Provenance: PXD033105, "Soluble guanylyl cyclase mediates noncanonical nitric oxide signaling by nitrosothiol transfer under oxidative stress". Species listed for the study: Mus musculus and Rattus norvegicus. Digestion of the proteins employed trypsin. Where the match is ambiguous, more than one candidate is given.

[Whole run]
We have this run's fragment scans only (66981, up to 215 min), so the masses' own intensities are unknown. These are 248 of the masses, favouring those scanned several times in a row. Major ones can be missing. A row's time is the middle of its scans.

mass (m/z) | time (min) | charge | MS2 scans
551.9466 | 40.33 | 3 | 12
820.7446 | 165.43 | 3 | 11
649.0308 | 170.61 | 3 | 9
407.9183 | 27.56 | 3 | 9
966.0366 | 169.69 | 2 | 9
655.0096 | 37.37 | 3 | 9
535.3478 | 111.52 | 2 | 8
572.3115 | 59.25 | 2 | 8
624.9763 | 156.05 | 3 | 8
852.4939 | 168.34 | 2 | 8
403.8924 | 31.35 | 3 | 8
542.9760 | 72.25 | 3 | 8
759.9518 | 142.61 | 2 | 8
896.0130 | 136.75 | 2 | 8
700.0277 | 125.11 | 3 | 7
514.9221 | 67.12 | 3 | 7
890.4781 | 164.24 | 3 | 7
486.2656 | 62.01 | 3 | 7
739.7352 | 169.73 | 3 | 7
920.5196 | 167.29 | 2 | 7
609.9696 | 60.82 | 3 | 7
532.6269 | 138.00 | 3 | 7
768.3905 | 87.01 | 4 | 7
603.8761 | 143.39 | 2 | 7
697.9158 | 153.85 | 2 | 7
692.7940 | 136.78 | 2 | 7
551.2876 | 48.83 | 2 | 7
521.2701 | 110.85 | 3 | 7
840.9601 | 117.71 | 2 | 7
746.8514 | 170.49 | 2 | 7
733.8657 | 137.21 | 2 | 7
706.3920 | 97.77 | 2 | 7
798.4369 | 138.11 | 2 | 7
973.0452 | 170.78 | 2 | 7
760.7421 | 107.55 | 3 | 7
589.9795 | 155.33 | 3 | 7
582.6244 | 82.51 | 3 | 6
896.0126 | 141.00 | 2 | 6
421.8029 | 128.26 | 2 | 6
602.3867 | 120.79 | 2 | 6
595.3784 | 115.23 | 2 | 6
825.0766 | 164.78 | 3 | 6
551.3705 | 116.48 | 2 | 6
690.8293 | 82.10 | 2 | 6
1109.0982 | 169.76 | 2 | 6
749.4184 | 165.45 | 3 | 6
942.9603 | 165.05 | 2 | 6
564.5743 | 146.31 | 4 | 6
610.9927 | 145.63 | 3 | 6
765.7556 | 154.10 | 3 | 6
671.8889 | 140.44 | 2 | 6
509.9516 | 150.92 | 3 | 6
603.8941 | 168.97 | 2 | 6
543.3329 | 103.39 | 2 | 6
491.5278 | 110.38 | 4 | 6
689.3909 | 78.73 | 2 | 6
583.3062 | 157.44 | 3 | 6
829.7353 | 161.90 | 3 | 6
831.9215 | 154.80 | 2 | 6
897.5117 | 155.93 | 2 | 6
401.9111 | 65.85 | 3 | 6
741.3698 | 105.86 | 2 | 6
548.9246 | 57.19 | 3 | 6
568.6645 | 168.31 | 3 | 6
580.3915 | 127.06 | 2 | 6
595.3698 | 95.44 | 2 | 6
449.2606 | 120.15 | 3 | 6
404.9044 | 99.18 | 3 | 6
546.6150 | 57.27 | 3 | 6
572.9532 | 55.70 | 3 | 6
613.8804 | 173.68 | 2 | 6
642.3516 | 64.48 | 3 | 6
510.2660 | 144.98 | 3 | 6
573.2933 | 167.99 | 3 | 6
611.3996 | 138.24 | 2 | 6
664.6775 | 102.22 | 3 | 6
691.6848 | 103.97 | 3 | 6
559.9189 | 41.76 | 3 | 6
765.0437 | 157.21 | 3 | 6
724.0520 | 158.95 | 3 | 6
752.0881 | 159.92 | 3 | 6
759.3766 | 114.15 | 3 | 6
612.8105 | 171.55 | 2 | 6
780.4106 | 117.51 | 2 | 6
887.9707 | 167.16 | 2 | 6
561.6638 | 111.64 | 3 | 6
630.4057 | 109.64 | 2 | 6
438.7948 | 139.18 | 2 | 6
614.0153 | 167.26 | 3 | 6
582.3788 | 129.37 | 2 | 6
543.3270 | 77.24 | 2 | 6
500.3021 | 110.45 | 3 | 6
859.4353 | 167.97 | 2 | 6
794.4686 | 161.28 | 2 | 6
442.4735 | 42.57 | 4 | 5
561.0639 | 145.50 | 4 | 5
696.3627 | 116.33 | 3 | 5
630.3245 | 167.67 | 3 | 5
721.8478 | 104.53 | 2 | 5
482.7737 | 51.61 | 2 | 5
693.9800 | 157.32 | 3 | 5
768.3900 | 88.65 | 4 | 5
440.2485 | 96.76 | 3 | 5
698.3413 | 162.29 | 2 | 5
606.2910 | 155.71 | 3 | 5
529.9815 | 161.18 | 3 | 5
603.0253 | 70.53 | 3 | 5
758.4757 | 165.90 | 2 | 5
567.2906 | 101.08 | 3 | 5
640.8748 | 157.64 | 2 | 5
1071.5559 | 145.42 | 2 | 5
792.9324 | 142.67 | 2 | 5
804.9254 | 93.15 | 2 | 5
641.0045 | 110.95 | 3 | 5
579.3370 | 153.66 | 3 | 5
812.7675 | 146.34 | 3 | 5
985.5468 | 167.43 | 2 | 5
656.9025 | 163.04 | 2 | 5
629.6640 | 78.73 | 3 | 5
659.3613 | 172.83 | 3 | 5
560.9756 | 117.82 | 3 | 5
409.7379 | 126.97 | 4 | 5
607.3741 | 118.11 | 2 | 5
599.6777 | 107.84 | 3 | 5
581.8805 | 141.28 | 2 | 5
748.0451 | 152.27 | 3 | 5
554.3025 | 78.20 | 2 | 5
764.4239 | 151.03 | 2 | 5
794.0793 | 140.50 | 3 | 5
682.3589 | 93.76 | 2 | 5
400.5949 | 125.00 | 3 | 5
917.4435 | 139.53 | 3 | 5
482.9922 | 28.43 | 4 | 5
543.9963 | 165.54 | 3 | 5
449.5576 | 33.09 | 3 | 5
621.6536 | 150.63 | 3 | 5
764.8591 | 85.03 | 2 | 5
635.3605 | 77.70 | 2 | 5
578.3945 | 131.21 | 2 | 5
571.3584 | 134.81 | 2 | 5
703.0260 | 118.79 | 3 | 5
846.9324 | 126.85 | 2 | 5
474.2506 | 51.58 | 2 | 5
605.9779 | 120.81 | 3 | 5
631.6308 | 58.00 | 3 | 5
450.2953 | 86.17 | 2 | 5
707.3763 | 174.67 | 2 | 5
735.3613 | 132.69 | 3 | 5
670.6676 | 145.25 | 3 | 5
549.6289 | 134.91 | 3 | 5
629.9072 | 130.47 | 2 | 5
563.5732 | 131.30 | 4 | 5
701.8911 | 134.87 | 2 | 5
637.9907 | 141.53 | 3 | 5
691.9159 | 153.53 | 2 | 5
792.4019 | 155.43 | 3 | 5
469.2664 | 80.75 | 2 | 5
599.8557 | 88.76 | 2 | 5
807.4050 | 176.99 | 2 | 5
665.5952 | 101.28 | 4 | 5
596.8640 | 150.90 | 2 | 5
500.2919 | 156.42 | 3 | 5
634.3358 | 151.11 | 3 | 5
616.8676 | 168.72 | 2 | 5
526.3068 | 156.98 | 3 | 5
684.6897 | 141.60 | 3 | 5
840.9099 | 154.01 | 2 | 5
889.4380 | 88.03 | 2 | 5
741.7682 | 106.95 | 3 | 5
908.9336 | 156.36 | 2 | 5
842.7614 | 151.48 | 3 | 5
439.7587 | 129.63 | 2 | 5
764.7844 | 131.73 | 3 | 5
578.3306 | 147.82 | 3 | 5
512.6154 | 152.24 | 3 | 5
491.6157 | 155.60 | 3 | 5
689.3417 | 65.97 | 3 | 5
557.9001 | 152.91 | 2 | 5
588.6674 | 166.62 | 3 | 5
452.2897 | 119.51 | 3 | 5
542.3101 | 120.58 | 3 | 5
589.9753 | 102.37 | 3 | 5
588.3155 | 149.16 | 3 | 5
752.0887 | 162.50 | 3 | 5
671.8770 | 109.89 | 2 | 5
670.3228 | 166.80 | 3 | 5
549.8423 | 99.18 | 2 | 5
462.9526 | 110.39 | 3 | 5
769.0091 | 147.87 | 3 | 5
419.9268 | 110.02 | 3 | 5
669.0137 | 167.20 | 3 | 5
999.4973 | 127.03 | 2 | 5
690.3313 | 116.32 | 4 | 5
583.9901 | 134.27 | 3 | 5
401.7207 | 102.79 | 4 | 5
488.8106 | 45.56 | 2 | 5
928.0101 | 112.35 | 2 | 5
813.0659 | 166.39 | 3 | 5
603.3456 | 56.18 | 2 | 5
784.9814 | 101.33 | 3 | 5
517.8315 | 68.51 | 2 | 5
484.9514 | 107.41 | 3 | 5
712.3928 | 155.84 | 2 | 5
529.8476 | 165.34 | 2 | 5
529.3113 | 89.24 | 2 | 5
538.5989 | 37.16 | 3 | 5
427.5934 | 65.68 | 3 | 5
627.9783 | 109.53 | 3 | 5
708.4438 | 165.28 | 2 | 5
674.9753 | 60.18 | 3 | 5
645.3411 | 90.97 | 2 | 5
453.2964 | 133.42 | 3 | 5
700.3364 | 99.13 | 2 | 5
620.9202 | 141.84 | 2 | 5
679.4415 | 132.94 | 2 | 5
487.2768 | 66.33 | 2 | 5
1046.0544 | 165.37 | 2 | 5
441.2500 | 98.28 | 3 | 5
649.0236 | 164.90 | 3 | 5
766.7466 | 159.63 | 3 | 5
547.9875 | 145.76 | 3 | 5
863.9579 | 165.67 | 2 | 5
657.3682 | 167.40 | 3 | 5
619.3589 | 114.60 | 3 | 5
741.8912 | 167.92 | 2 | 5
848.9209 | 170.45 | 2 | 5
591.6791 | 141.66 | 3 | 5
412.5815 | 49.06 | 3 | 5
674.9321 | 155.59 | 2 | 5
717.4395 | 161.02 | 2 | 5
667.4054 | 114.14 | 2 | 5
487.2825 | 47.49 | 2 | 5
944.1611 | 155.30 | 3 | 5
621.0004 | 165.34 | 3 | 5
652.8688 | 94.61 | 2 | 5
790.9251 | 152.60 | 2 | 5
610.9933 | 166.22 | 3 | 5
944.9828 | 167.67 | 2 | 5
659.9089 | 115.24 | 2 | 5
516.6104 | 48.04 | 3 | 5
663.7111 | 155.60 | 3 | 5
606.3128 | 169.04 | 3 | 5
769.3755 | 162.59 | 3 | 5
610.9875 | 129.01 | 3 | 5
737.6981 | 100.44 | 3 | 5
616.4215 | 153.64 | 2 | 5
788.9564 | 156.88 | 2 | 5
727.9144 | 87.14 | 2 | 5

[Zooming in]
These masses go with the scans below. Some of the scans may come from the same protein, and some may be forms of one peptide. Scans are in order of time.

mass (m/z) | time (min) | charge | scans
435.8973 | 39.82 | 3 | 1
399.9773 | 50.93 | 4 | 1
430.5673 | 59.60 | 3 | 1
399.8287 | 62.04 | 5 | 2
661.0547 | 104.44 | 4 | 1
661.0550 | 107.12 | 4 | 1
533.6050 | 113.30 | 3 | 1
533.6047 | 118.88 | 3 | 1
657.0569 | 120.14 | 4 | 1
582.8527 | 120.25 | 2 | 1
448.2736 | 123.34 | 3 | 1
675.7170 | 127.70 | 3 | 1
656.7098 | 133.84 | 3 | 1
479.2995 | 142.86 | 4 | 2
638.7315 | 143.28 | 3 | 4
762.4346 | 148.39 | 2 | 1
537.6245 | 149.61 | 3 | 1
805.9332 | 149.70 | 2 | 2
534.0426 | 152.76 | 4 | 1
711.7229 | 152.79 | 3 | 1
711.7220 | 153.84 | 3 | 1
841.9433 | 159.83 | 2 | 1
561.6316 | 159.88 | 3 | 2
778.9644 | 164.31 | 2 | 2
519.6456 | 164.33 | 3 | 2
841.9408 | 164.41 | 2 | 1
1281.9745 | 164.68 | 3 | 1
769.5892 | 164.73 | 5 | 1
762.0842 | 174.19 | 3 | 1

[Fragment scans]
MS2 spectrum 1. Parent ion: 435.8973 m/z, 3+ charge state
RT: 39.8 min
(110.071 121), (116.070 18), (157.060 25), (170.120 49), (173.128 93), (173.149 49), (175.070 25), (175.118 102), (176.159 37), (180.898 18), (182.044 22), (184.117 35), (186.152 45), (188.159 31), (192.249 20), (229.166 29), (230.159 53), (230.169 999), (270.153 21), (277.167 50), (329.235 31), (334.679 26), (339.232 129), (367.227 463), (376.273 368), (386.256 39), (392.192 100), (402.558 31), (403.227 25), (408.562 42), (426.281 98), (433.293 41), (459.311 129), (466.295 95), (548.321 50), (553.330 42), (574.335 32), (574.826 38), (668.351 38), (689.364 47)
Fragment annotation:
376.273,y1
367.227,b1
184.117,b1^2
466.295,b2
553.330,b3
277.167,b3^2
668.351,b4
334.679,b4^2
392.192,b5^2
459.311,y2-CH4SO
574.335,y3-CH4SO
689.364,y4-CH4SO
339.232,a1
110.071,imm. H
230.169,whole tag
Shortlist: {"[TMT6plex]-HVSDDM[Oxidation]K[TMT6plex]": 0.99}
Source protein: Adenylyl cyclase-associated protein 1 (Cap1, Q08163, Rattus norvegicus)

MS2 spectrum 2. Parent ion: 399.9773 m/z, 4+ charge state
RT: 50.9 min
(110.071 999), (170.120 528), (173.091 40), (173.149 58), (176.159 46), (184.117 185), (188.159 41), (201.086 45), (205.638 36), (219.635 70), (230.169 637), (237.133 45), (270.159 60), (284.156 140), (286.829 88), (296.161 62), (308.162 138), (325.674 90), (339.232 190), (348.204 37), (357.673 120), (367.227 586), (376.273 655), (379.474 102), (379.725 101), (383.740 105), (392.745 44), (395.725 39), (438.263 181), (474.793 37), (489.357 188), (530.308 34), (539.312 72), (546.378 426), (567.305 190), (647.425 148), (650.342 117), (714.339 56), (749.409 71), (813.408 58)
Fragment annotation:
376.273,y1
489.357,y2
546.378,y3
647.425,y4
392.745,y5^2
367.227,b1
184.117,b1^2
438.263,b2
219.635,b2^2
567.305,b3
284.156,b3^2
714.339,b4
357.673,b4^2
813.408,b5
383.740,y5-H2O^2
650.342,b4-CH4SO
749.409,b5-CH4SO
339.232,a1
539.312,a3
173.091,internal AE-CO
201.086,internal AE
237.133,internal VH
110.071,imm. H
230.169,whole tag
Shortlist: {"[TMT6plex]-HAEM[Oxidation]VHTGLK[TMT6plex]": 0.99}
Source protein: Adenylyl cyclase-associated protein 1 (Cap1, Q08163, Rattus norvegicus)

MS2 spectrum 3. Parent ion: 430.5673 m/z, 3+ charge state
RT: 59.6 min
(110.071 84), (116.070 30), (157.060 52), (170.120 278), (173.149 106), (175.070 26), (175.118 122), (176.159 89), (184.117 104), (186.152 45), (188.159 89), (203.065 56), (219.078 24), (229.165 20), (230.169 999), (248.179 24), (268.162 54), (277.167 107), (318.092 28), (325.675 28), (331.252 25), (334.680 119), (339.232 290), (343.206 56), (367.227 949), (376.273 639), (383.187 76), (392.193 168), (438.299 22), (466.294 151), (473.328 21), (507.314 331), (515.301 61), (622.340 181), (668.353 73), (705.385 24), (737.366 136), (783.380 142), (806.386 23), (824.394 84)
Relative to scan 1, the neutral mass is about 15.99 Da lighter. Shared peaks include scan 1's b1, b1^2, b2, b3^2, b4, b4^2, b5^2 and y1.
Fragment annotation:
376.273,y1
507.314,y2
622.340,y3
737.366,y4
824.394,y5
367.227,b1
184.117,b1^2
466.294,b2
277.167,b3^2
668.353,b4
334.680,b4^2
783.380,b5
392.193,b5^2
806.386,y5-H2O
268.162,b3-H2O^2
325.675,b4-H2O^2
383.187,b5-H2O^2
339.232,a1
438.299,a2
175.070,internal SD-CO
203.065,internal SD
318.092,internal SDD
110.071,imm. H
230.169,whole tag
Shortlist: {"[TMT6plex]-HVSDDMK[TMT6plex]": 0.99}
Source protein: Adenylyl cyclase-associated protein 1 (Cap1, Q08163, Rattus norvegicus)

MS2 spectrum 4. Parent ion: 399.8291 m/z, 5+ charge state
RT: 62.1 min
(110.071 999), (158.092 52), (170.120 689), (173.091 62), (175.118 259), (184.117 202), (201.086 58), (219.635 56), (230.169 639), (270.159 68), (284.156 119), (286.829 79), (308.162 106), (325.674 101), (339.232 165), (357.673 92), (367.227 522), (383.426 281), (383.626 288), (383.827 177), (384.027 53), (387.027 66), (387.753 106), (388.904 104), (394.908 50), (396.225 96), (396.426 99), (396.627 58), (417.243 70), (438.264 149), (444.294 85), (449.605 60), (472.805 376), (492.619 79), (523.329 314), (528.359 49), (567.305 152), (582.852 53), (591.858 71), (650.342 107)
Against scan 2, the neutral mass is about 398.23 Da heavier. Shared peaks include that scan's b1, b1^2, b2, b2^2, b3, b3^2 and b4^2. Shifted by that mass, divided by the ion's charge: that scan's y5^2 to 591.858 (y8^2 here).
Fragment annotation:
175.118,y1
417.243,y3
387.753,y4^2
444.294,y5^2
472.805,y6^2
523.329,y7^2
591.858,y8^2
394.908,y8^3
367.227,b1
184.117,b1^2
438.264,b2
219.635,b2^2
567.305,b3
284.156,b3^2
357.673,b4^2
158.092,y1-NH3
582.852,y8-H2O^2
650.342,b4-CH4SO
339.232,a1
387.027,p-CH4SO^5
396.225,p-H2O^5
396.426,p-NH3^5
173.091,internal AE-CO
201.086,internal AE
110.071,imm. H
230.169,whole tag
396.627,p-NH3^5 isotope
Shortlist: {"[TMT6plex]-HAEM[Oxidation]VHTGLK[TMT6plex]LER": 0.99}
Source protein: Adenylyl cyclase-associated protein 1 (Cap1, Q08163, Rattus norvegicus)

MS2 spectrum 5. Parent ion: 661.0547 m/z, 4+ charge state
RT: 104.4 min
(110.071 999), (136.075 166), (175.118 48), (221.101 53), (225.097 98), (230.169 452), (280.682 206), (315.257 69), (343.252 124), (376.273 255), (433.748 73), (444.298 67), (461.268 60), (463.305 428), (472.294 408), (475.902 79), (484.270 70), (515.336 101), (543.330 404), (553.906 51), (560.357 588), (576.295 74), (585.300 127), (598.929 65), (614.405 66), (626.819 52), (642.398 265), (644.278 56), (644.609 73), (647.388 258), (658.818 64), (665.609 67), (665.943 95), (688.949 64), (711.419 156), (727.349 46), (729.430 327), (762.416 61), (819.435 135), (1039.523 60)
Fragment annotation:
376.273,y1
463.305,y2
560.357,y3
280.682,y3^2
647.388,y4
762.416,y5
819.435,y6
1039.523,y8
343.252,b1
472.294,b2
543.330,b3
642.398,b4
729.430,b5
433.748,b6^2
484.270,b7^2
585.300,b9^2
658.818,b10^2
727.349,b11^2
553.906,b13^3
665.609,b16^3
711.419,b5-H2O
576.295,b9-H2O^2
315.257,a1
444.298,a2
515.336,a3
614.405,a4
225.097,internal SH
110.071,imm. H
136.075,imm. Y
230.169,whole tag
665.943,b16^3 isotope
Shortlist: {"[TMT6plex]-LEAVSHTSDM[Oxidation]HC[Methylthio]GYGDSPSK[TMT6plex]": 0.99}
Source protein: Adenylyl cyclase-associated protein 1 (Cap1, Q08163, Rattus norvegicus)

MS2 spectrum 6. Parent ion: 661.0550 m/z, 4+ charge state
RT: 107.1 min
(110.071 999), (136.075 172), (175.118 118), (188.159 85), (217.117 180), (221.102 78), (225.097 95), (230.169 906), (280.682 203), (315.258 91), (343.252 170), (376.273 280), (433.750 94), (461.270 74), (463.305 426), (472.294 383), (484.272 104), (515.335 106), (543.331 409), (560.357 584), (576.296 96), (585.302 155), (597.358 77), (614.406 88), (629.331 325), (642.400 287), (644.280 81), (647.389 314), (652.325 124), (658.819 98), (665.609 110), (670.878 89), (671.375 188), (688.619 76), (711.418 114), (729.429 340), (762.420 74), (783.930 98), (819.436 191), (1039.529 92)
Same precursor as scan 5, but 3 min later. Shared peaks include scan 5's y1, y2, y3, y3^2, y4, y5, y6 and y8.
Fragment annotation:
376.273,y1
463.305,y2
560.357,y3
280.682,y3^2
647.389,y4
762.420,y5
819.436,y6
1039.529,y8
343.252,b1
472.294,b2
543.331,b3
642.400,b4
729.429,b5
433.750,b6^2
484.272,b7^2
585.302,b9^2
658.819,b10^2
665.609,b16^3
711.418,b5-H2O
576.296,b9-H2O^2
315.258,a1
515.335,a3
614.406,a4
225.097,internal SH
110.071,imm. H
136.075,imm. Y
230.169,whole tag
Shortlist: {"[TMT6plex]-LEAVSHTSDM[Oxidation]HC[Methylthio]GYGDSPSK[TMT6plex]": 0.99}
Source protein: Adenylyl cyclase-associated protein 1 (Cap1, Q08163, Rattus norvegicus)

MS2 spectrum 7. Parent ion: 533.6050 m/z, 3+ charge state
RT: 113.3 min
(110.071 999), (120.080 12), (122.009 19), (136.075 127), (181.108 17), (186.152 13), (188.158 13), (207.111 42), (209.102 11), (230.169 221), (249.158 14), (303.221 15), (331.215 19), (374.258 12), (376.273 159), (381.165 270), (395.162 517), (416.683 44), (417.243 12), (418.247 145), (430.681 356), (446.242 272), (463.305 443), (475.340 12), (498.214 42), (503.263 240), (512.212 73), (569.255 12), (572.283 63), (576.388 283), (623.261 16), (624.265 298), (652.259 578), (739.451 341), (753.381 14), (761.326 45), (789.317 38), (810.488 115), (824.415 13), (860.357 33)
Fragment annotation:
376.273,y1
463.305,y2
576.388,y3
739.451,y4
810.488,y5
331.215,b1
446.242,b2
503.263,b3
652.259,b4
789.317,b5
395.162,b5^2
860.357,b6
430.681,b6^2
512.212,b7^2
303.221,a1
418.247,a2
624.265,a4
761.326,a5
181.108,internal HA-CO
209.102,internal HA
110.071,imm. H
136.075,imm. Y
230.169,whole tag
Shortlist: {"[TMT6plex]-TDGC[Methylthio]HAYLSK[TMT6plex]": 0.99}
Source protein: Adenylyl cyclase-associated protein 1 (Cap1, Q08163, Rattus norvegicus)

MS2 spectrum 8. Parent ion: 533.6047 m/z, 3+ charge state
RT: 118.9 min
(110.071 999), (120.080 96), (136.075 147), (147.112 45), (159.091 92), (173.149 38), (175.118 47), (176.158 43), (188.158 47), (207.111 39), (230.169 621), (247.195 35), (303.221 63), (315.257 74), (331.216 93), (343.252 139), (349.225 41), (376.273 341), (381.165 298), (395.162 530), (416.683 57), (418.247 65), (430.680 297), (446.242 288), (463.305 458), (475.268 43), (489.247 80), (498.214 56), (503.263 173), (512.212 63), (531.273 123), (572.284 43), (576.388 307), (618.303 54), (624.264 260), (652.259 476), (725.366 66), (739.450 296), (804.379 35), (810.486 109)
Same precursor as scan 7, but 6 min later. Shared peaks include that scan's b5^2, b6^2, b7^2, y1, y2, y3, y4 and y5.
Fragment annotation:
376.273,y1
463.305,y2
576.388,y3
739.450,y4
810.486,y5
331.216,b1
446.242,b2
503.263,b3
652.259,b4
395.162,b5^2
430.680,b6^2
512.212,b7^2
303.221,a1
418.247,a2
475.268,a3
624.264,a4
110.071,imm. H
136.075,imm. Y
230.169,whole tag
Shortlist: {"[TMT6plex]-TDGC[Methylthio]HAYLSK[TMT6plex]": 0.99}
Source protein: Adenylyl cyclase-associated protein 1 (Cap1, Q08163, Rattus norvegicus)

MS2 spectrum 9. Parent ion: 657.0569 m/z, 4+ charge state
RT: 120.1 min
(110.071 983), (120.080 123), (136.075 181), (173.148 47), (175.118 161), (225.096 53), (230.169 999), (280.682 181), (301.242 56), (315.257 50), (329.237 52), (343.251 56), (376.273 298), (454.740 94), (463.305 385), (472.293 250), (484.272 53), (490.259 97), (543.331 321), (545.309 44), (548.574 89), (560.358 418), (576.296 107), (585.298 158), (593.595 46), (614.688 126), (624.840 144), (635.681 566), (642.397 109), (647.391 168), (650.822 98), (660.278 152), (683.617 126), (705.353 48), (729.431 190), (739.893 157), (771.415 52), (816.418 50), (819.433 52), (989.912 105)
Relative to scan 5, this peptide measures about 15.99 Da lighter. Recurring here: scan 5's b7^2, b9^2, y1, y2, y3, y3^2, y4 and y6. Moved by the same mass, divided by the ion's charge: scan 5's b10^2 to 650.822, b13^3 to 548.574, b16^3 to 660.278.
Fragment annotation:
376.273,y1
463.305,y2
560.358,y3
280.682,y3^2
647.391,y4
819.433,y6
343.251,b1
472.293,b2
543.331,b3
642.397,b4
729.431,b5
484.272,b7^2
585.298,b9^2
650.822,b10^2
548.574,b13^3
989.912,b16^2
660.278,b16^3
576.296,b9-H2O^2
315.257,a1
225.096,internal SH
110.071,imm. H
136.075,imm. Y
230.169,whole tag
Shortlist: {"[TMT6plex]-LEAVSHTSDMHC[Methylthio]GYGDSPSK[TMT6plex]": 0.99}
Source protein: Adenylyl cyclase-associated protein 1 (Cap1, Q08163, Rattus norvegicus)

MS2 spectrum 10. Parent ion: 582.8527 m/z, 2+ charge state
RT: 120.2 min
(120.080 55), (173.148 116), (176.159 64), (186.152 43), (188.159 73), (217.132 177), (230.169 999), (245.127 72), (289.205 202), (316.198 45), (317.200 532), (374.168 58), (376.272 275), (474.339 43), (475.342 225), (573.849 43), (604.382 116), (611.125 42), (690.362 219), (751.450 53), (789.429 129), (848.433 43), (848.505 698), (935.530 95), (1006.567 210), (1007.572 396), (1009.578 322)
Fragment annotation: -
Shortlist: unknown

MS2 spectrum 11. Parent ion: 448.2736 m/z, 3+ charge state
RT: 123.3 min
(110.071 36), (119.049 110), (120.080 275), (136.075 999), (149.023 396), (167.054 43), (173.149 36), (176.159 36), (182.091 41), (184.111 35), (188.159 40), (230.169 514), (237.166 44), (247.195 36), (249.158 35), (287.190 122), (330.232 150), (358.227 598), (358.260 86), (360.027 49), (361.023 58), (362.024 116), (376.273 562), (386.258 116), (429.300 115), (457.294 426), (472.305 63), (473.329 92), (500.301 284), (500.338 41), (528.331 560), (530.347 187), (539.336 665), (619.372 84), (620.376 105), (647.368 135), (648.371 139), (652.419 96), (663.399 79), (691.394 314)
Fragment annotation:
376.273,y1
539.336,y2
652.419,y3
358.227,b1
457.294,b2
528.331,b3
691.394,b4
358.260,y1-H2O
330.232,a1
429.300,a2
500.338,a3
663.399,a4
136.075,imm. Y
230.169,whole tag
Shortlist: {"[TMT6plex]-QVAYIYK[TMT6plex]": 0.99}
Source protein: Adenylyl cyclase-associated protein 1 (Cap1, Q08163, Rattus norvegicus)

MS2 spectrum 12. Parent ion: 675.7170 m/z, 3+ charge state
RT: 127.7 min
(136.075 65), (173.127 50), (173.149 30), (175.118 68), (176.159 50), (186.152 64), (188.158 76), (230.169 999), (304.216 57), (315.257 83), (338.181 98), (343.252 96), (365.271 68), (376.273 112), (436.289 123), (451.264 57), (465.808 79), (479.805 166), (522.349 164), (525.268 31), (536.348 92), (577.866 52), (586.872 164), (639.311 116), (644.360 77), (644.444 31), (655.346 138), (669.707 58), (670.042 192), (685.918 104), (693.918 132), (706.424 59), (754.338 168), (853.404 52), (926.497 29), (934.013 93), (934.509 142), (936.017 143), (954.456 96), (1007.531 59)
Fragment annotation:
376.273,y1
525.268,y2
639.311,y3
754.338,y4
853.404,y5
954.456,y6
644.444,b2
436.289,b4^2
479.805,b5^2
536.348,b6^2
586.872,b7^2
693.918,b9^2
577.866,b7-H2O^2
669.707,p-H2O^3
670.042,p-NH3^3
230.169,whole tag
Shortlist: {"[TMT6plex]-GK[TMT6plex]INSITVDNC[Methylthio]K[TMT6plex]": 0.99}
Source protein: Adenylyl cyclase-associated protein 1 (Cap1, Q08163, Rattus norvegicus)

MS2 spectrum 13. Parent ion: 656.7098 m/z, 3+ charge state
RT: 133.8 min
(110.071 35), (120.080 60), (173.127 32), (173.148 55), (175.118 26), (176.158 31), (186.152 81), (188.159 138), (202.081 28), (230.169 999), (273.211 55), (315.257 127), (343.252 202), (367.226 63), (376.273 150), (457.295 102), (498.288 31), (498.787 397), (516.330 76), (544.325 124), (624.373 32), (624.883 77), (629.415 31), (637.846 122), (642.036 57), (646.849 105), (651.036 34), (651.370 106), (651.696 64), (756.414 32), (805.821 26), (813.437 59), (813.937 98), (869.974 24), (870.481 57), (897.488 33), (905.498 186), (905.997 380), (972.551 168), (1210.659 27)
Fragment annotation:
376.273,y1
498.787,y4^2
1210.659,y6
756.414,y9^2
813.437,y10^2
343.252,b1
457.295,b2
544.325,b3
972.551,b7
315.257,a1
516.330,a3
651.036,p-NH3^3
230.169,whole tag
813.937,y10^2 isotope
Shortlist: {"[TMT6plex]-INSITVDNC[Methylthio]K[TMT6plex]K[TMT6plex]": 0.99}
Source protein: Adenylyl cyclase-associated protein 1 (Cap1, Q08163, Rattus norvegicus)

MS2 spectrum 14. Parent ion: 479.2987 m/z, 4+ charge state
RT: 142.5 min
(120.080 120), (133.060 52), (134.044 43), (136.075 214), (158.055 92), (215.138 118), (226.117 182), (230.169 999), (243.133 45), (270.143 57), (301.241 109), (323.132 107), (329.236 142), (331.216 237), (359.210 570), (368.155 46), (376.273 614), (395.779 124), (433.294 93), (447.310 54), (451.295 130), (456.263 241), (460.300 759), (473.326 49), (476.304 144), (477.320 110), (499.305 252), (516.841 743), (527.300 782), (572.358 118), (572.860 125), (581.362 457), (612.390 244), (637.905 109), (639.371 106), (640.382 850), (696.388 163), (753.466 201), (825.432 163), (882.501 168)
Fragment annotation:
376.273,y1
395.779,y3^2
460.300,y4^2
516.841,y5^2
581.362,y6^2
637.905,y7^2
359.210,b1
456.263,b2
527.300,b3
640.382,b4
753.466,b5
882.501,b6
451.295,y4-H2O^2
572.358,y6-H2O^2
331.216,a1
499.305,a3
612.390,a4
215.138,internal LE-CO
243.133,internal LE
230.169,whole tag
572.860,y6-H2O^2 isotope
Shortlist: {"[TMT6plex]-EPALLELEGK[TMT6plex]K[TMT6plex]": 0.99}
Source protein: Adenylyl cyclase-associated protein 1 (Cap1, Q08163, Rattus norvegicus)

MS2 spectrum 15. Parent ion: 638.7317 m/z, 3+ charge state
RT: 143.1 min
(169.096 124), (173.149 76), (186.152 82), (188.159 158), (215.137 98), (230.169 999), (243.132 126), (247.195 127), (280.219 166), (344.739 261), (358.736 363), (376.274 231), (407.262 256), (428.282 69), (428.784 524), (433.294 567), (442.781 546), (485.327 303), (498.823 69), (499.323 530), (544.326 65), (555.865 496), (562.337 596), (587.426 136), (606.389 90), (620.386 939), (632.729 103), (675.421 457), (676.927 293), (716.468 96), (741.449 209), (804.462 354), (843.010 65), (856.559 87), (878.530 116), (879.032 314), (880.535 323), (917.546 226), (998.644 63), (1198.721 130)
Fragment annotation:
376.274,y1
433.294,y2
562.337,y3
675.421,y4
804.462,y5
917.546,y6
1198.721,y9
587.426,b1
716.468,b2
358.736,b2^2
407.262,b3^2
442.781,b4^2
499.323,b5^2
555.865,b6^2
620.386,b7^2
676.927,b8^2
741.449,b9^2
544.326,y3-H2O
632.729,p-H2O^3
169.096,internal PA
215.137,internal LE-CO
243.132,internal LE
230.169,whole tag
Shortlist: {"[TMT6plex]-K[TMT6plex]EPALLELEGK[TMT6plex]": 0.99}
Source protein: Adenylyl cyclase-associated protein 1 (Cap1, Q08163, Rattus norvegicus)

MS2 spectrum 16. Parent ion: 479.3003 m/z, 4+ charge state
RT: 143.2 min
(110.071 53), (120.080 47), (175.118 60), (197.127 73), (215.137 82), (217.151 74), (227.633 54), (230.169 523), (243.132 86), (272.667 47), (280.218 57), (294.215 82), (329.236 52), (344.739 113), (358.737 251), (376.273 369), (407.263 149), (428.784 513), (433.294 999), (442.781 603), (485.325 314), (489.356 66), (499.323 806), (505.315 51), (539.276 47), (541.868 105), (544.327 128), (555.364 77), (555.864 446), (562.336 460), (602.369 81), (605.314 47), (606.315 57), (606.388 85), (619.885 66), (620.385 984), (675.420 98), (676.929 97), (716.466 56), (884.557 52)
The same neutral mass as scan 15, in a different charge state and at about the same time. The peaks in common include scan 15's b5^2, b6^2, b7^2, b8^2, y1, y2, y3 and y4.
Fragment annotation:
376.273,y1
433.294,y2
217.151,y2^2
562.336,y3
675.420,y4
294.215,b1^2
716.466,b2
358.737,b2^2
407.263,b3^2
884.557,b4
442.781,b4^2
499.323,b5^2
555.864,b6^2
620.385,b7^2
676.929,b8^2
544.327,y3-H2O
272.667,y3-H2O^2
215.137,internal LE-CO
243.132,internal LE
230.169,whole tag
Shortlist: {"[TMT6plex]-K[TMT6plex]EPALLELEGK[TMT6plex]": 0.99}
Source protein: Adenylyl cyclase-associated protein 1 (Cap1, Q08163, Rattus norvegicus)

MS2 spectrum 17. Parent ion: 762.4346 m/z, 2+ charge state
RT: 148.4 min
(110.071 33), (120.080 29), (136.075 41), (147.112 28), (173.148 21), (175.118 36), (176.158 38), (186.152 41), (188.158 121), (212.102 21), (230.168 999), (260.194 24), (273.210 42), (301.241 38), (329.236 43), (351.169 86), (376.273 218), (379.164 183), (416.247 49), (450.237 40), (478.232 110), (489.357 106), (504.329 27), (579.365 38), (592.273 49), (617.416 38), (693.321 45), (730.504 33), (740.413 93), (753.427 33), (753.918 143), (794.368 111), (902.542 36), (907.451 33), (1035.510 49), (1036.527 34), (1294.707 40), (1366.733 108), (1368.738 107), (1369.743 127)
Fragment annotation:
376.273,y1
489.357,y2
617.416,y3
730.504,y4
379.164,b1
478.232,b2
592.273,b3
693.321,b4
794.368,b5
907.451,b6
1035.510,b7
351.169,a1
450.237,a2
753.427,p-H2O^2
753.918,p-NH3^2
230.168,whole tag
Shortlist: {"[TMT6plex]-C[Methylthio]VNTTLQIK[TMT6plex]": 0.99}
Source protein: Adenylyl cyclase-associated protein 1 (Cap1, Q08163, Rattus norvegicus)

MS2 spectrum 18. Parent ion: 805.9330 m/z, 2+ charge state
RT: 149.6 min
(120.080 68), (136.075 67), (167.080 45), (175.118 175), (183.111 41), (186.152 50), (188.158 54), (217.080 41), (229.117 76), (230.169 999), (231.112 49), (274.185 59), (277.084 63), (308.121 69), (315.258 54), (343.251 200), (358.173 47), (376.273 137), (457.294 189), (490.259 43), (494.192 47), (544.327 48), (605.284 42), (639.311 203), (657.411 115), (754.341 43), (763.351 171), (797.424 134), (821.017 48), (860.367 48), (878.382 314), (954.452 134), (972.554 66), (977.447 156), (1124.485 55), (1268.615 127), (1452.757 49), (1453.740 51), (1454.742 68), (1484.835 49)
Compared with scan 13, this peptide measures about 357.26 Da lighter. Recurring here: scan 13's b1, b2, b3, b7 and y1.
Fragment annotation:
376.273,y1
639.311,y3
754.341,y4
954.452,y6
1268.615,y9
343.251,b1
457.294,b2
544.327,b3
657.411,b4
972.554,b7
315.258,a1
797.424,p-NH3^2
230.169,whole tag
Shortlist: {"[TMT6plex]-INSITVDNC[Methylthio]K[TMT6plex]": 0.99}
Source protein: Adenylyl cyclase-associated protein 1 (Cap1, Q08163, Rattus norvegicus)

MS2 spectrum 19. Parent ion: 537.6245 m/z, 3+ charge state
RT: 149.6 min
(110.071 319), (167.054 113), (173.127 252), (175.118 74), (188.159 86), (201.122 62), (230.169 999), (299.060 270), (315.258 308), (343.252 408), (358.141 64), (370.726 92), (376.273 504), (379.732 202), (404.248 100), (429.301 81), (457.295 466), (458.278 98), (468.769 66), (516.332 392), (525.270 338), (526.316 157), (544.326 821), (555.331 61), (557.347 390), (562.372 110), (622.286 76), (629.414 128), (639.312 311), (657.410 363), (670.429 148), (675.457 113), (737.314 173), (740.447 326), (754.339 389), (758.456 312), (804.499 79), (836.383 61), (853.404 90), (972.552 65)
Same neutral mass as scan 18, at another charge and at about the same time. The peaks in common include that scan's b1, b2, b3, b4, b7, y1, y3 and y4.
Fragment annotation:
376.273,y1
525.270,y2
639.312,y3
754.339,y4
853.404,y5
343.252,b1
457.295,b2
544.326,b3
657.410,b4
758.456,b5
972.552,b7
622.286,y3-NH3
737.314,y4-NH3
836.383,y5-NH3
526.316,b3-H2O
740.447,b5-H2O
315.258,a1
429.301,a2
516.332,a3
629.414,a4
173.127,internal SI-CO
201.122,internal SI
230.169,whole tag
Shortlist: {"[TMT6plex]-INSITVDNC[Methylthio]K[TMT6plex]": 0.99}
Source protein: Adenylyl cyclase-associated protein 1 (Cap1, Q08163, Rattus norvegicus)

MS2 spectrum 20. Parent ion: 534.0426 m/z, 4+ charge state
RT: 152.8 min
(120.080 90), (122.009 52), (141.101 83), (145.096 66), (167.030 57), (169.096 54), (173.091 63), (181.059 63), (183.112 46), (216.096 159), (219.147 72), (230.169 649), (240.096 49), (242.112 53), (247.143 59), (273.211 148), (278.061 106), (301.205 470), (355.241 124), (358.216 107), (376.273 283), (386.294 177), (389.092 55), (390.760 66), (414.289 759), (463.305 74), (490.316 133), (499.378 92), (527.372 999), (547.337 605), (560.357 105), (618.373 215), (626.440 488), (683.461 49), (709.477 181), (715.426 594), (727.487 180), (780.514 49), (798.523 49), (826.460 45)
Fragment annotation:
376.273,y1
490.316,y2
547.337,y3
618.373,y4
715.426,y5
358.216,y5^2
301.205,b1
414.289,b2
527.372,b3
626.440,b4
727.487,b5
798.523,b6
826.460,y6-NH3
709.477,b5-H2O
780.514,b6-H2O
273.211,a1
386.294,a2
499.378,a3
141.101,internal PA-CO
145.096,internal TA-CO
169.096,internal PA
173.091,internal TA
216.096,internal SQ
278.061,internal QC[Methylthio]
230.169,whole tag
Shortlist: {"[TMT6plex]-ALLVTASQC[Methylthio]QQPAGNK[TMT6plex]": 0.99}
Source protein: Adenylyl cyclase-associated protein 1 (Cap1, Q08163, Rattus norvegicus)

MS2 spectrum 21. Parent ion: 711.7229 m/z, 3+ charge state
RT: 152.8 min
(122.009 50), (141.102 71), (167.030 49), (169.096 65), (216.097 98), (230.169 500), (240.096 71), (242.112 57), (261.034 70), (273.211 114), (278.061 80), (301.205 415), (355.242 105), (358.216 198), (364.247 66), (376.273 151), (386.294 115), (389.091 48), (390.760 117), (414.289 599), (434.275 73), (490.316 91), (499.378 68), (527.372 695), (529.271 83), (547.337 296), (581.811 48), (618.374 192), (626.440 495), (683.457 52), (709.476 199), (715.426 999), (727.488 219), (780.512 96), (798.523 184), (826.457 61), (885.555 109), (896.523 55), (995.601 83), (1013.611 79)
The same neutral mass as scan 20, in a different charge state and at about the same time. Shared peaks include that scan's b5, b6, y1, y2, y3, y4, y5 and y5^2.
Fragment annotation:
376.273,y1
490.316,y2
547.337,y3
618.374,y4
715.426,y5
358.216,y5^2
301.205,b1
414.289,b2
527.372,b3
626.440,b4
727.488,b5
798.523,b6
885.555,b7
1013.611,b8
826.457,y6-NH3
709.476,b5-H2O
780.512,b6-H2O
995.601,b8-H2O
273.211,a1
386.294,a2
499.378,a3
141.102,internal PA-CO
169.096,internal PA
216.097,internal SQ
278.061,internal QC[Methylthio]
230.169,whole tag
Shortlist: {"[TMT6plex]-ALLVTASQC[Methylthio]QQPAGNK[TMT6plex]": 0.99}
Source protein: Adenylyl cyclase-associated protein 1 (Cap1, Q08163, Rattus norvegicus)

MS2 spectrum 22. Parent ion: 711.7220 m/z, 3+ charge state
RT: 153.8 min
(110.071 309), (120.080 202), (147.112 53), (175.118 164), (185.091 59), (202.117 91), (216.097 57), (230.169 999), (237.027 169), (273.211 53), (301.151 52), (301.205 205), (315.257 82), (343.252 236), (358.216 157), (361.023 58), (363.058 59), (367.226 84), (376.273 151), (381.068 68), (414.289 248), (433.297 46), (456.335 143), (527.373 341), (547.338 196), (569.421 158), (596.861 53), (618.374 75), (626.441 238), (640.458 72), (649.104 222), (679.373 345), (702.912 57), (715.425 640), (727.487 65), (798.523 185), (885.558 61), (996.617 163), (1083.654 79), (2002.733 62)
Same precursor as scan 21. Recurring here: that scan's b5, b6, b7, y1, y3, y4, y5 and y5^2.
Fragment annotation:
376.273,y1
547.338,y3
618.374,y4
715.425,y5
358.216,y5^2
301.205,b1
414.289,b2
527.373,b3
626.441,b4
727.487,b5
798.523,b6
885.558,b7
273.211,a1
230.169,whole tag
Shortlist: {"[TMT6plex]-ALLVTASQC[Methylthio]QQPAGNK[TMT6plex]": 0.99}
Source protein: Adenylyl cyclase-associated protein 1 (Cap1, Q08163, Rattus norvegicus)

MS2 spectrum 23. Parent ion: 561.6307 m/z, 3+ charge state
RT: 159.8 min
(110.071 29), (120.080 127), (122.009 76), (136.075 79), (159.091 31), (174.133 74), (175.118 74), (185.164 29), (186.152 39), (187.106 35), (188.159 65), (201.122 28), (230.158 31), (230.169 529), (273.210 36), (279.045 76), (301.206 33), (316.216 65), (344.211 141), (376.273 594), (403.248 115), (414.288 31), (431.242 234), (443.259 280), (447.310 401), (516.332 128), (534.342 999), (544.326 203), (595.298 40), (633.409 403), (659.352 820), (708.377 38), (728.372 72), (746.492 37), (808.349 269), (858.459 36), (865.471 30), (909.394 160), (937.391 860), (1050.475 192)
Fragment annotation:
376.273,y1
447.310,y2
534.342,y3
633.409,y4
746.492,y5
344.211,b1
431.242,b2
544.326,b3
659.352,b4
808.349,b5
937.391,b6
1050.475,b7
316.216,a1
403.248,a2
516.332,a3
909.394,a6
187.106,internal VS
201.122,internal SL
279.045,internal C[Methylthio]E
230.169,whole tag
Shortlist: {"[TMT6plex]-NSLDC[Methylthio]EIVSAK[TMT6plex]": 0.99}
Source protein: Adenylyl cyclase-associated protein 1 (Cap1, Q08163, Rattus norvegicus)

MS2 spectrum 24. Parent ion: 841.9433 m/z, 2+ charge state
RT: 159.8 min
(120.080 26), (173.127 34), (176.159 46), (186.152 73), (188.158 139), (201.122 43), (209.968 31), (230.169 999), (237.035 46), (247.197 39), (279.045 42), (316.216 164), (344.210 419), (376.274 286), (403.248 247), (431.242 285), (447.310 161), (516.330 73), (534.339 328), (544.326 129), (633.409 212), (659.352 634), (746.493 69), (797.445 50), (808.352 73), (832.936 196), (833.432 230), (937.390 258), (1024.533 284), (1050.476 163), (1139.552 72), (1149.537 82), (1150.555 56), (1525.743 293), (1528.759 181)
Same neutral mass as scan 23, at another charge and at about the same time. The peaks in common include scan 23's b5, b6, b7, y1, y2, y3, y4 and y5.
Fragment annotation:
376.274,y1
447.310,y2
534.339,y3
633.409,y4
746.493,y5
1024.533,y7
1139.552,y8
344.210,b1
431.242,b2
544.326,b3
659.352,b4
808.352,b5
937.390,b6
1050.476,b7
1149.537,b8
316.216,a1
403.248,a2
516.330,a3
832.936,p-H2O^2
833.432,p-NH3^2
173.127,internal SL-CO
201.122,internal SL
279.045,internal C[Methylthio]E
230.169,whole tag
Shortlist: {"[TMT6plex]-NSLDC[Methylthio]EIVSAK[TMT6plex]": 0.99}
Source protein: Adenylyl cyclase-associated protein 1 (Cap1, Q08163, Rattus norvegicus)

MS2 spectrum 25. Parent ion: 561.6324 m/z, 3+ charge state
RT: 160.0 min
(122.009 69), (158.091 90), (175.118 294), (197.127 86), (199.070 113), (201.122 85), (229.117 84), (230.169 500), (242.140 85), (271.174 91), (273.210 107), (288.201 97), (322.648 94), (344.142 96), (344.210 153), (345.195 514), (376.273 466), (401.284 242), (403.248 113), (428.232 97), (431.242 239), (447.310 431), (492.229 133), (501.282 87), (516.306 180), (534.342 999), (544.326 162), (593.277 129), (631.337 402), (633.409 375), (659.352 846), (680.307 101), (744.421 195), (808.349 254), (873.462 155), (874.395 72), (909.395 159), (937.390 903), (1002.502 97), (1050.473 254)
The same neutral mass as scan 24, at another charge and at about the same time. Shared peaks include scan 24's b4, b5, b6, b7, y1, y2, y3 and y4.
Fragment annotation:
376.273,y1
447.310,y2
534.342,y3
633.409,y4
344.210,b1
431.242,b2
544.326,b3
659.352,b4
808.349,b5
937.390,b6
1050.473,b7
403.248,a2
909.395,a6
201.122,internal SL
229.117,internal LD
230.169,whole tag
Shortlist: {"[TMT6plex]-NSLDC[Methylthio]EIVSAK[TMT6plex]": 0.99}
Source protein: Adenylyl cyclase-associated protein 1 (Cap1, Q08163, Rattus norvegicus)

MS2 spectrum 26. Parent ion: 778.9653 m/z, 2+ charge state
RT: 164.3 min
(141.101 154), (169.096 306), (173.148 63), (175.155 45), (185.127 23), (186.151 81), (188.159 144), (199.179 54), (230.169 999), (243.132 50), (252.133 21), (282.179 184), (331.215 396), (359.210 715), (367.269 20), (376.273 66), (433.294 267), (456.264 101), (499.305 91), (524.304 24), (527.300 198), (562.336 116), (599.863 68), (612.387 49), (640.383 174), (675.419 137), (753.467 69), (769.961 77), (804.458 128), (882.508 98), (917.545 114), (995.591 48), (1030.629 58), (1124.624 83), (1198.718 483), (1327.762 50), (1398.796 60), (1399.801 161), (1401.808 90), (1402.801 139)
Against scan 14, this peptide measures about 357.25 Da lighter. Recurring here: that scan's b1, b2, b3, b4, b5, b6 and y1.
Fragment annotation:
376.273,y1
433.294,y2
562.336,y3
675.419,y4
804.458,y5
917.545,y6
1030.629,y7
1198.718,y9
599.863,y9^2
359.210,b1
456.264,b2
527.300,b3
640.383,b4
753.467,b5
882.508,b6
995.591,b7
1124.624,b8
331.215,a1
499.305,a3
612.387,a4
769.961,p-H2O^2
141.101,internal PA-CO
169.096,internal PA
185.127,internal AL
243.132,internal LE
282.179,internal PAL
524.304,internal PALLE
230.169,whole tag
Shortlist: {"[TMT6plex]-EPALLELEGK[TMT6plex]": 0.99}
Source protein: Adenylyl cyclase-associated protein 1 (Cap1, Q08163, Rattus norvegicus)

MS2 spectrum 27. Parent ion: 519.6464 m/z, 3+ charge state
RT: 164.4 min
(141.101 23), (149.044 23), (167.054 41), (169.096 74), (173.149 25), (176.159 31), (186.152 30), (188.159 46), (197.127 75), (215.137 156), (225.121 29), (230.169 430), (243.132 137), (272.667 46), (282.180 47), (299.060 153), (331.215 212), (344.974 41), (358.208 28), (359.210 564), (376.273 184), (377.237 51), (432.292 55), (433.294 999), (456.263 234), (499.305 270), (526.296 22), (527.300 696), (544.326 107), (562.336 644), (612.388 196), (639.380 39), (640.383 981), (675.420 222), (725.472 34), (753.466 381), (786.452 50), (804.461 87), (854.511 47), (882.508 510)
The same neutral mass as scan 26, at another charge and at about the same time. Shared peaks include scan 26's b4, b5, b6, y1, y2, y3, y4 and y5.
Fragment annotation:
376.273,y1
433.294,y2
562.336,y3
675.420,y4
804.461,y5
359.210,b1
456.263,b2
527.300,b3
640.383,b4
753.466,b5
882.508,b6
544.326,y3-H2O
272.667,y3-H2O^2
786.452,y5-H2O
331.215,a1
499.305,a3
612.388,a4
725.472,a5
854.511,a6
141.101,internal PA-CO
169.096,internal PA
215.137,internal LE-CO
225.121,internal LE-H2O
243.132,internal LE
282.180,internal PAL
230.169,whole tag
Shortlist: {"[TMT6plex]-EPALLELEGK[TMT6plex]": 0.99}
Source protein: Adenylyl cyclase-associated protein 1 (Cap1, Q08163, Rattus norvegicus)

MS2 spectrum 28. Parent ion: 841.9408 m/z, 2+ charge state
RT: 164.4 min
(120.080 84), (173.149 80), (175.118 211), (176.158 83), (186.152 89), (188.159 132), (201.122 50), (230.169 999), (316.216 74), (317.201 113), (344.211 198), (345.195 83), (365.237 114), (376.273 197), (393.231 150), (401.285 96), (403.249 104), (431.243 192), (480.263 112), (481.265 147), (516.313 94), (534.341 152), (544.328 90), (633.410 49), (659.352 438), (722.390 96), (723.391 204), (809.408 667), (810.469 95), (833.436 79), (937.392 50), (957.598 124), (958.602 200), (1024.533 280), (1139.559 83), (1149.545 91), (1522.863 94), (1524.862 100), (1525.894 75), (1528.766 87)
Same neutral mass as scan 23, in a different charge state, but 5 min later. Shared peaks include scan 23's b1, b2, b3, b4, b6, y1, y3 and y4.
Fragment annotation:
376.273,y1
534.341,y3
633.410,y4
1024.533,y7
1139.559,y8
344.211,b1
431.243,b2
544.328,b3
659.352,b4
937.392,b6
1149.545,b8
365.237,y5-NH3^2
316.216,a1
403.249,a2
833.436,p-NH3^2
230.169,whole tag
Shortlist: {"[TMT6plex]-NSLDC[Methylthio]EIVSAK[TMT6plex]": 0.99}
Source protein: Adenylyl cyclase-associated protein 1 (Cap1, Q08163, Rattus norvegicus)

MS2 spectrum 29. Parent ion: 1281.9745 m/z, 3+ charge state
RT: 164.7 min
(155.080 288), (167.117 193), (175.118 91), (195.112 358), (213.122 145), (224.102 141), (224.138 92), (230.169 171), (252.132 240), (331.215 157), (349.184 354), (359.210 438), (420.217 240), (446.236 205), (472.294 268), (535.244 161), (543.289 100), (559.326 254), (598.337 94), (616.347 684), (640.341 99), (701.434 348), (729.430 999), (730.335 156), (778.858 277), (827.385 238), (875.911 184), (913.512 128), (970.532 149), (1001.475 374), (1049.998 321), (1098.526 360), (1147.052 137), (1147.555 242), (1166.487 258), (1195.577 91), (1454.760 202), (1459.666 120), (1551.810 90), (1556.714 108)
Fragment annotation:
175.118,y1
420.217,y4
535.244,y5
1166.487,y12
1459.666,y15
730.335,y15^2
1556.714,y16
778.858,y16^2
827.385,y17^2
875.911,y18^2
1001.475,y21^2
1049.998,y22^2
1098.526,y23^2
1147.052,y24^2
1195.577,y25^2
359.210,b1
472.294,b2
559.326,b3
616.347,b4
729.430,b5
913.512,b7
970.532,b8
1454.760,b14
1551.810,b15
598.337,b4-H2O
331.215,a1
701.434,a5
155.080,internal GP
167.117,internal PP-CO
195.112,internal PP
252.132,internal GPP
349.184,internal GPPP
446.236,internal PPPPG
543.289,internal PPPPPG
230.169,whole tag
1147.555,y24^2 isotope
Shortlist: {"[TMT6plex]-ELSGLPSGPSVGSGPPPPPPGPPPPPVPTSSGSDDSASR": 0.99}
Source protein: Adenylyl cyclase-associated protein 1 (Cap1, Q08163, Rattus norvegicus)

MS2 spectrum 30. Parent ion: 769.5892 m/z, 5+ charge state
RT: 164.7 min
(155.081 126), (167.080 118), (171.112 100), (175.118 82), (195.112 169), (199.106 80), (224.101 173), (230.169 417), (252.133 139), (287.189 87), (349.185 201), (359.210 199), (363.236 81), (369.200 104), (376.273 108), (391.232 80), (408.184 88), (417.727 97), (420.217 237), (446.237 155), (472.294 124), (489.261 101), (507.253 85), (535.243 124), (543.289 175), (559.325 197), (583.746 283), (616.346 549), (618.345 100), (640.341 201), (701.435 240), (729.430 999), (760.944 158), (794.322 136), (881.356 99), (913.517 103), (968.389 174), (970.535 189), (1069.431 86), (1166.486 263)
Same neutral mass as scan 29, at another charge and at about the same time. The peaks in common include that scan's b4, b5, b7, b8, y1, y4, y5 and y12.
Fragment annotation:
175.118,y1
420.217,y4
535.243,y5
794.322,y8
881.356,y9
968.389,y10
1069.431,y11
1166.486,y12
583.746,y12^2
359.210,b1
472.294,b2
559.325,b3
616.346,b4
729.430,b5
913.517,b7
970.535,b8
701.435,a5
155.081,internal GP
171.112,internal GL
195.112,internal PP
199.106,internal PT
252.133,internal GPP
349.185,internal GPPP
391.232,internal PPPV
446.237,internal PPPPG
543.289,internal PPPPPG
230.169,whole tag
Shortlist: {"[TMT6plex]-ELSGLPSGPSVGSGPPPPPPGPPPPPVPTSSGSDDSASR": 0.90}
Source protein: Adenylyl cyclase-associated protein 1 (Cap1, Q08163, Rattus norvegicus)

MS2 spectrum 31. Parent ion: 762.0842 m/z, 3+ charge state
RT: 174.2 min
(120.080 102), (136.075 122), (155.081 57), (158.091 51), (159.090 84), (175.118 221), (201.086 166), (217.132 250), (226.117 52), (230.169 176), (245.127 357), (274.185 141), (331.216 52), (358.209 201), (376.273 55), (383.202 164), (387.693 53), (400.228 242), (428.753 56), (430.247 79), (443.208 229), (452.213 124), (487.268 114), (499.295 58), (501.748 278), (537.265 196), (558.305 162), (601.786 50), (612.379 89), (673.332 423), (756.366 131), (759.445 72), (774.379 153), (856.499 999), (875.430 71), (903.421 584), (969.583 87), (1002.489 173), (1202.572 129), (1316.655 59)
Fragment annotation:
175.118,y1
400.228,y4
499.295,y5
612.379,y6
759.445,y7
856.499,y8
428.753,y8^2
969.583,y9
430.247,b2
487.268,b3
558.305,b4
673.332,b5
774.379,b6
903.421,b7
1002.489,b8
1202.572,b10
158.091,y1-NH3
383.202,y4-NH3
756.366,b6-H2O
331.216,a1
875.430,a7
155.081,internal PG
201.086,internal AE
217.132,internal PF-CO
226.117,internal PGA
245.127,internal PF
358.209,internal LPF
120.080,imm. F
230.169,whole tag
Shortlist: {"[TMT6plex]-EAGADTEVAELLPFLVPGAR": 0.99}
Source protein: Protein HGH1 homolog (Hgh1, Q6AY79, Rattus norvegicus)

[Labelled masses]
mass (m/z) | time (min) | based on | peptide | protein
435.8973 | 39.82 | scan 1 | [TMT6plex]-HVSDDM[Oxidation]K[TMT6plex] | Cap1
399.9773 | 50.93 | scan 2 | [TMT6plex]-HAEM[Oxidation]VHTGLK[TMT6plex] | Cap1
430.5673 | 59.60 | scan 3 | [TMT6plex]-HVSDDMK[TMT6plex] | Cap1
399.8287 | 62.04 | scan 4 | [TMT6plex]-HAEM[Oxidation]VHTGLK[TMT6plex]LER | Cap1
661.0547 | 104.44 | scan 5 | [TMT6plex]-LEAVSHTSDM[Oxidation]HC[Methylthio]GYGDSPSK[TMT6plex] | Cap1
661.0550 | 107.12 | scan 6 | [TMT6plex]-LEAVSHTSDM[Oxidation]HC[Methylthio]GYGDSPSK[TMT6plex] | Cap1
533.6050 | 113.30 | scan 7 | [TMT6plex]-TDGC[Methylthio]HAYLSK[TMT6plex] | Cap1
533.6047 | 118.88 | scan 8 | [TMT6plex]-TDGC[Methylthio]HAYLSK[TMT6plex] | Cap1
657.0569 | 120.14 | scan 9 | [TMT6plex]-LEAVSHTSDMHC[Methylthio]GYGDSPSK[TMT6plex] | Cap1
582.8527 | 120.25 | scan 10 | no label | -
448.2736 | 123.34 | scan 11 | [TMT6plex]-QVAYIYK[TMT6plex] | Cap1
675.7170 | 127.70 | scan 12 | [TMT6plex]-GK[TMT6plex]INSITVDNC[Methylthio]K[TMT6plex] | Cap1
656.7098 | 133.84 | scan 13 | [TMT6plex]-INSITVDNC[Methylthio]K[TMT6plex]K[TMT6plex] | Cap1
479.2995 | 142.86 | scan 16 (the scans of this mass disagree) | [TMT6plex]-K[TMT6plex]EPALLELEGK[TMT6plex] | Cap1
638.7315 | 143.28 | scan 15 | [TMT6plex]-K[TMT6plex]EPALLELEGK[TMT6plex] | Cap1
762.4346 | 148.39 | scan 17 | [TMT6plex]-C[Methylthio]VNTTLQIK[TMT6plex] | Cap1
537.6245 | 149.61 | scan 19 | [TMT6plex]-INSITVDNC[Methylthio]K[TMT6plex] | Cap1
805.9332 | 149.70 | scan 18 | [TMT6plex]-INSITVDNC[Methylthio]K[TMT6plex] | Cap1
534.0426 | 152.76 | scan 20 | [TMT6plex]-ALLVTASQC[Methylthio]QQPAGNK[TMT6plex] | Cap1
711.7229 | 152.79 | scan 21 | [TMT6plex]-ALLVTASQC[Methylthio]QQPAGNK[TMT6plex] | Cap1
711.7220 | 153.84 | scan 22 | [TMT6plex]-ALLVTASQC[Methylthio]QQPAGNK[TMT6plex] | Cap1
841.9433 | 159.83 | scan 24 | [TMT6plex]-NSLDC[Methylthio]EIVSAK[TMT6plex] | Cap1
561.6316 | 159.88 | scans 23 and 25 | [TMT6plex]-NSLDC[Methylthio]EIVSAK[TMT6plex] | Cap1
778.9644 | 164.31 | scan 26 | [TMT6plex]-EPALLELEGK[TMT6plex] | Cap1
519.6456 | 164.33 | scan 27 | [TMT6plex]-EPALLELEGK[TMT6plex] | Cap1
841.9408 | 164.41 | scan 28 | [TMT6plex]-NSLDC[Methylthio]EIVSAK[TMT6plex] | Cap1
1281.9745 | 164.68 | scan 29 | [TMT6plex]-ELSGLPSGPSVGSGPPPPPPGPPPPPVPTSSGSDDSASR | Cap1
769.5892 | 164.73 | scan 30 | [TMT6plex]-ELSGLPSGPSVGSGPPPPPPGPPPPPVPTSSGSDDSASR | Cap1
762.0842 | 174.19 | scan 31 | [TMT6plex]-EAGADTEVAELLPFLVPGAR | Hgh1

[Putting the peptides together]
- Scans 1, 2, 3, 4, 5, 6, 7, 8, 9, 11, 12, 13, 14, 15, 16, 17, 18, 19, 20, 21, 22, 23, 24, 25, 26, 27, 28, 29 and 30: 16 peptides of Adenylyl cyclase-associated protein 1 (Cap1, Q08163, Rattus norvegicus). These scans cover residues 18-37, 71-99, 215-253, 272-278, 316-327, 348-376 and 412-432 of its 474 residues.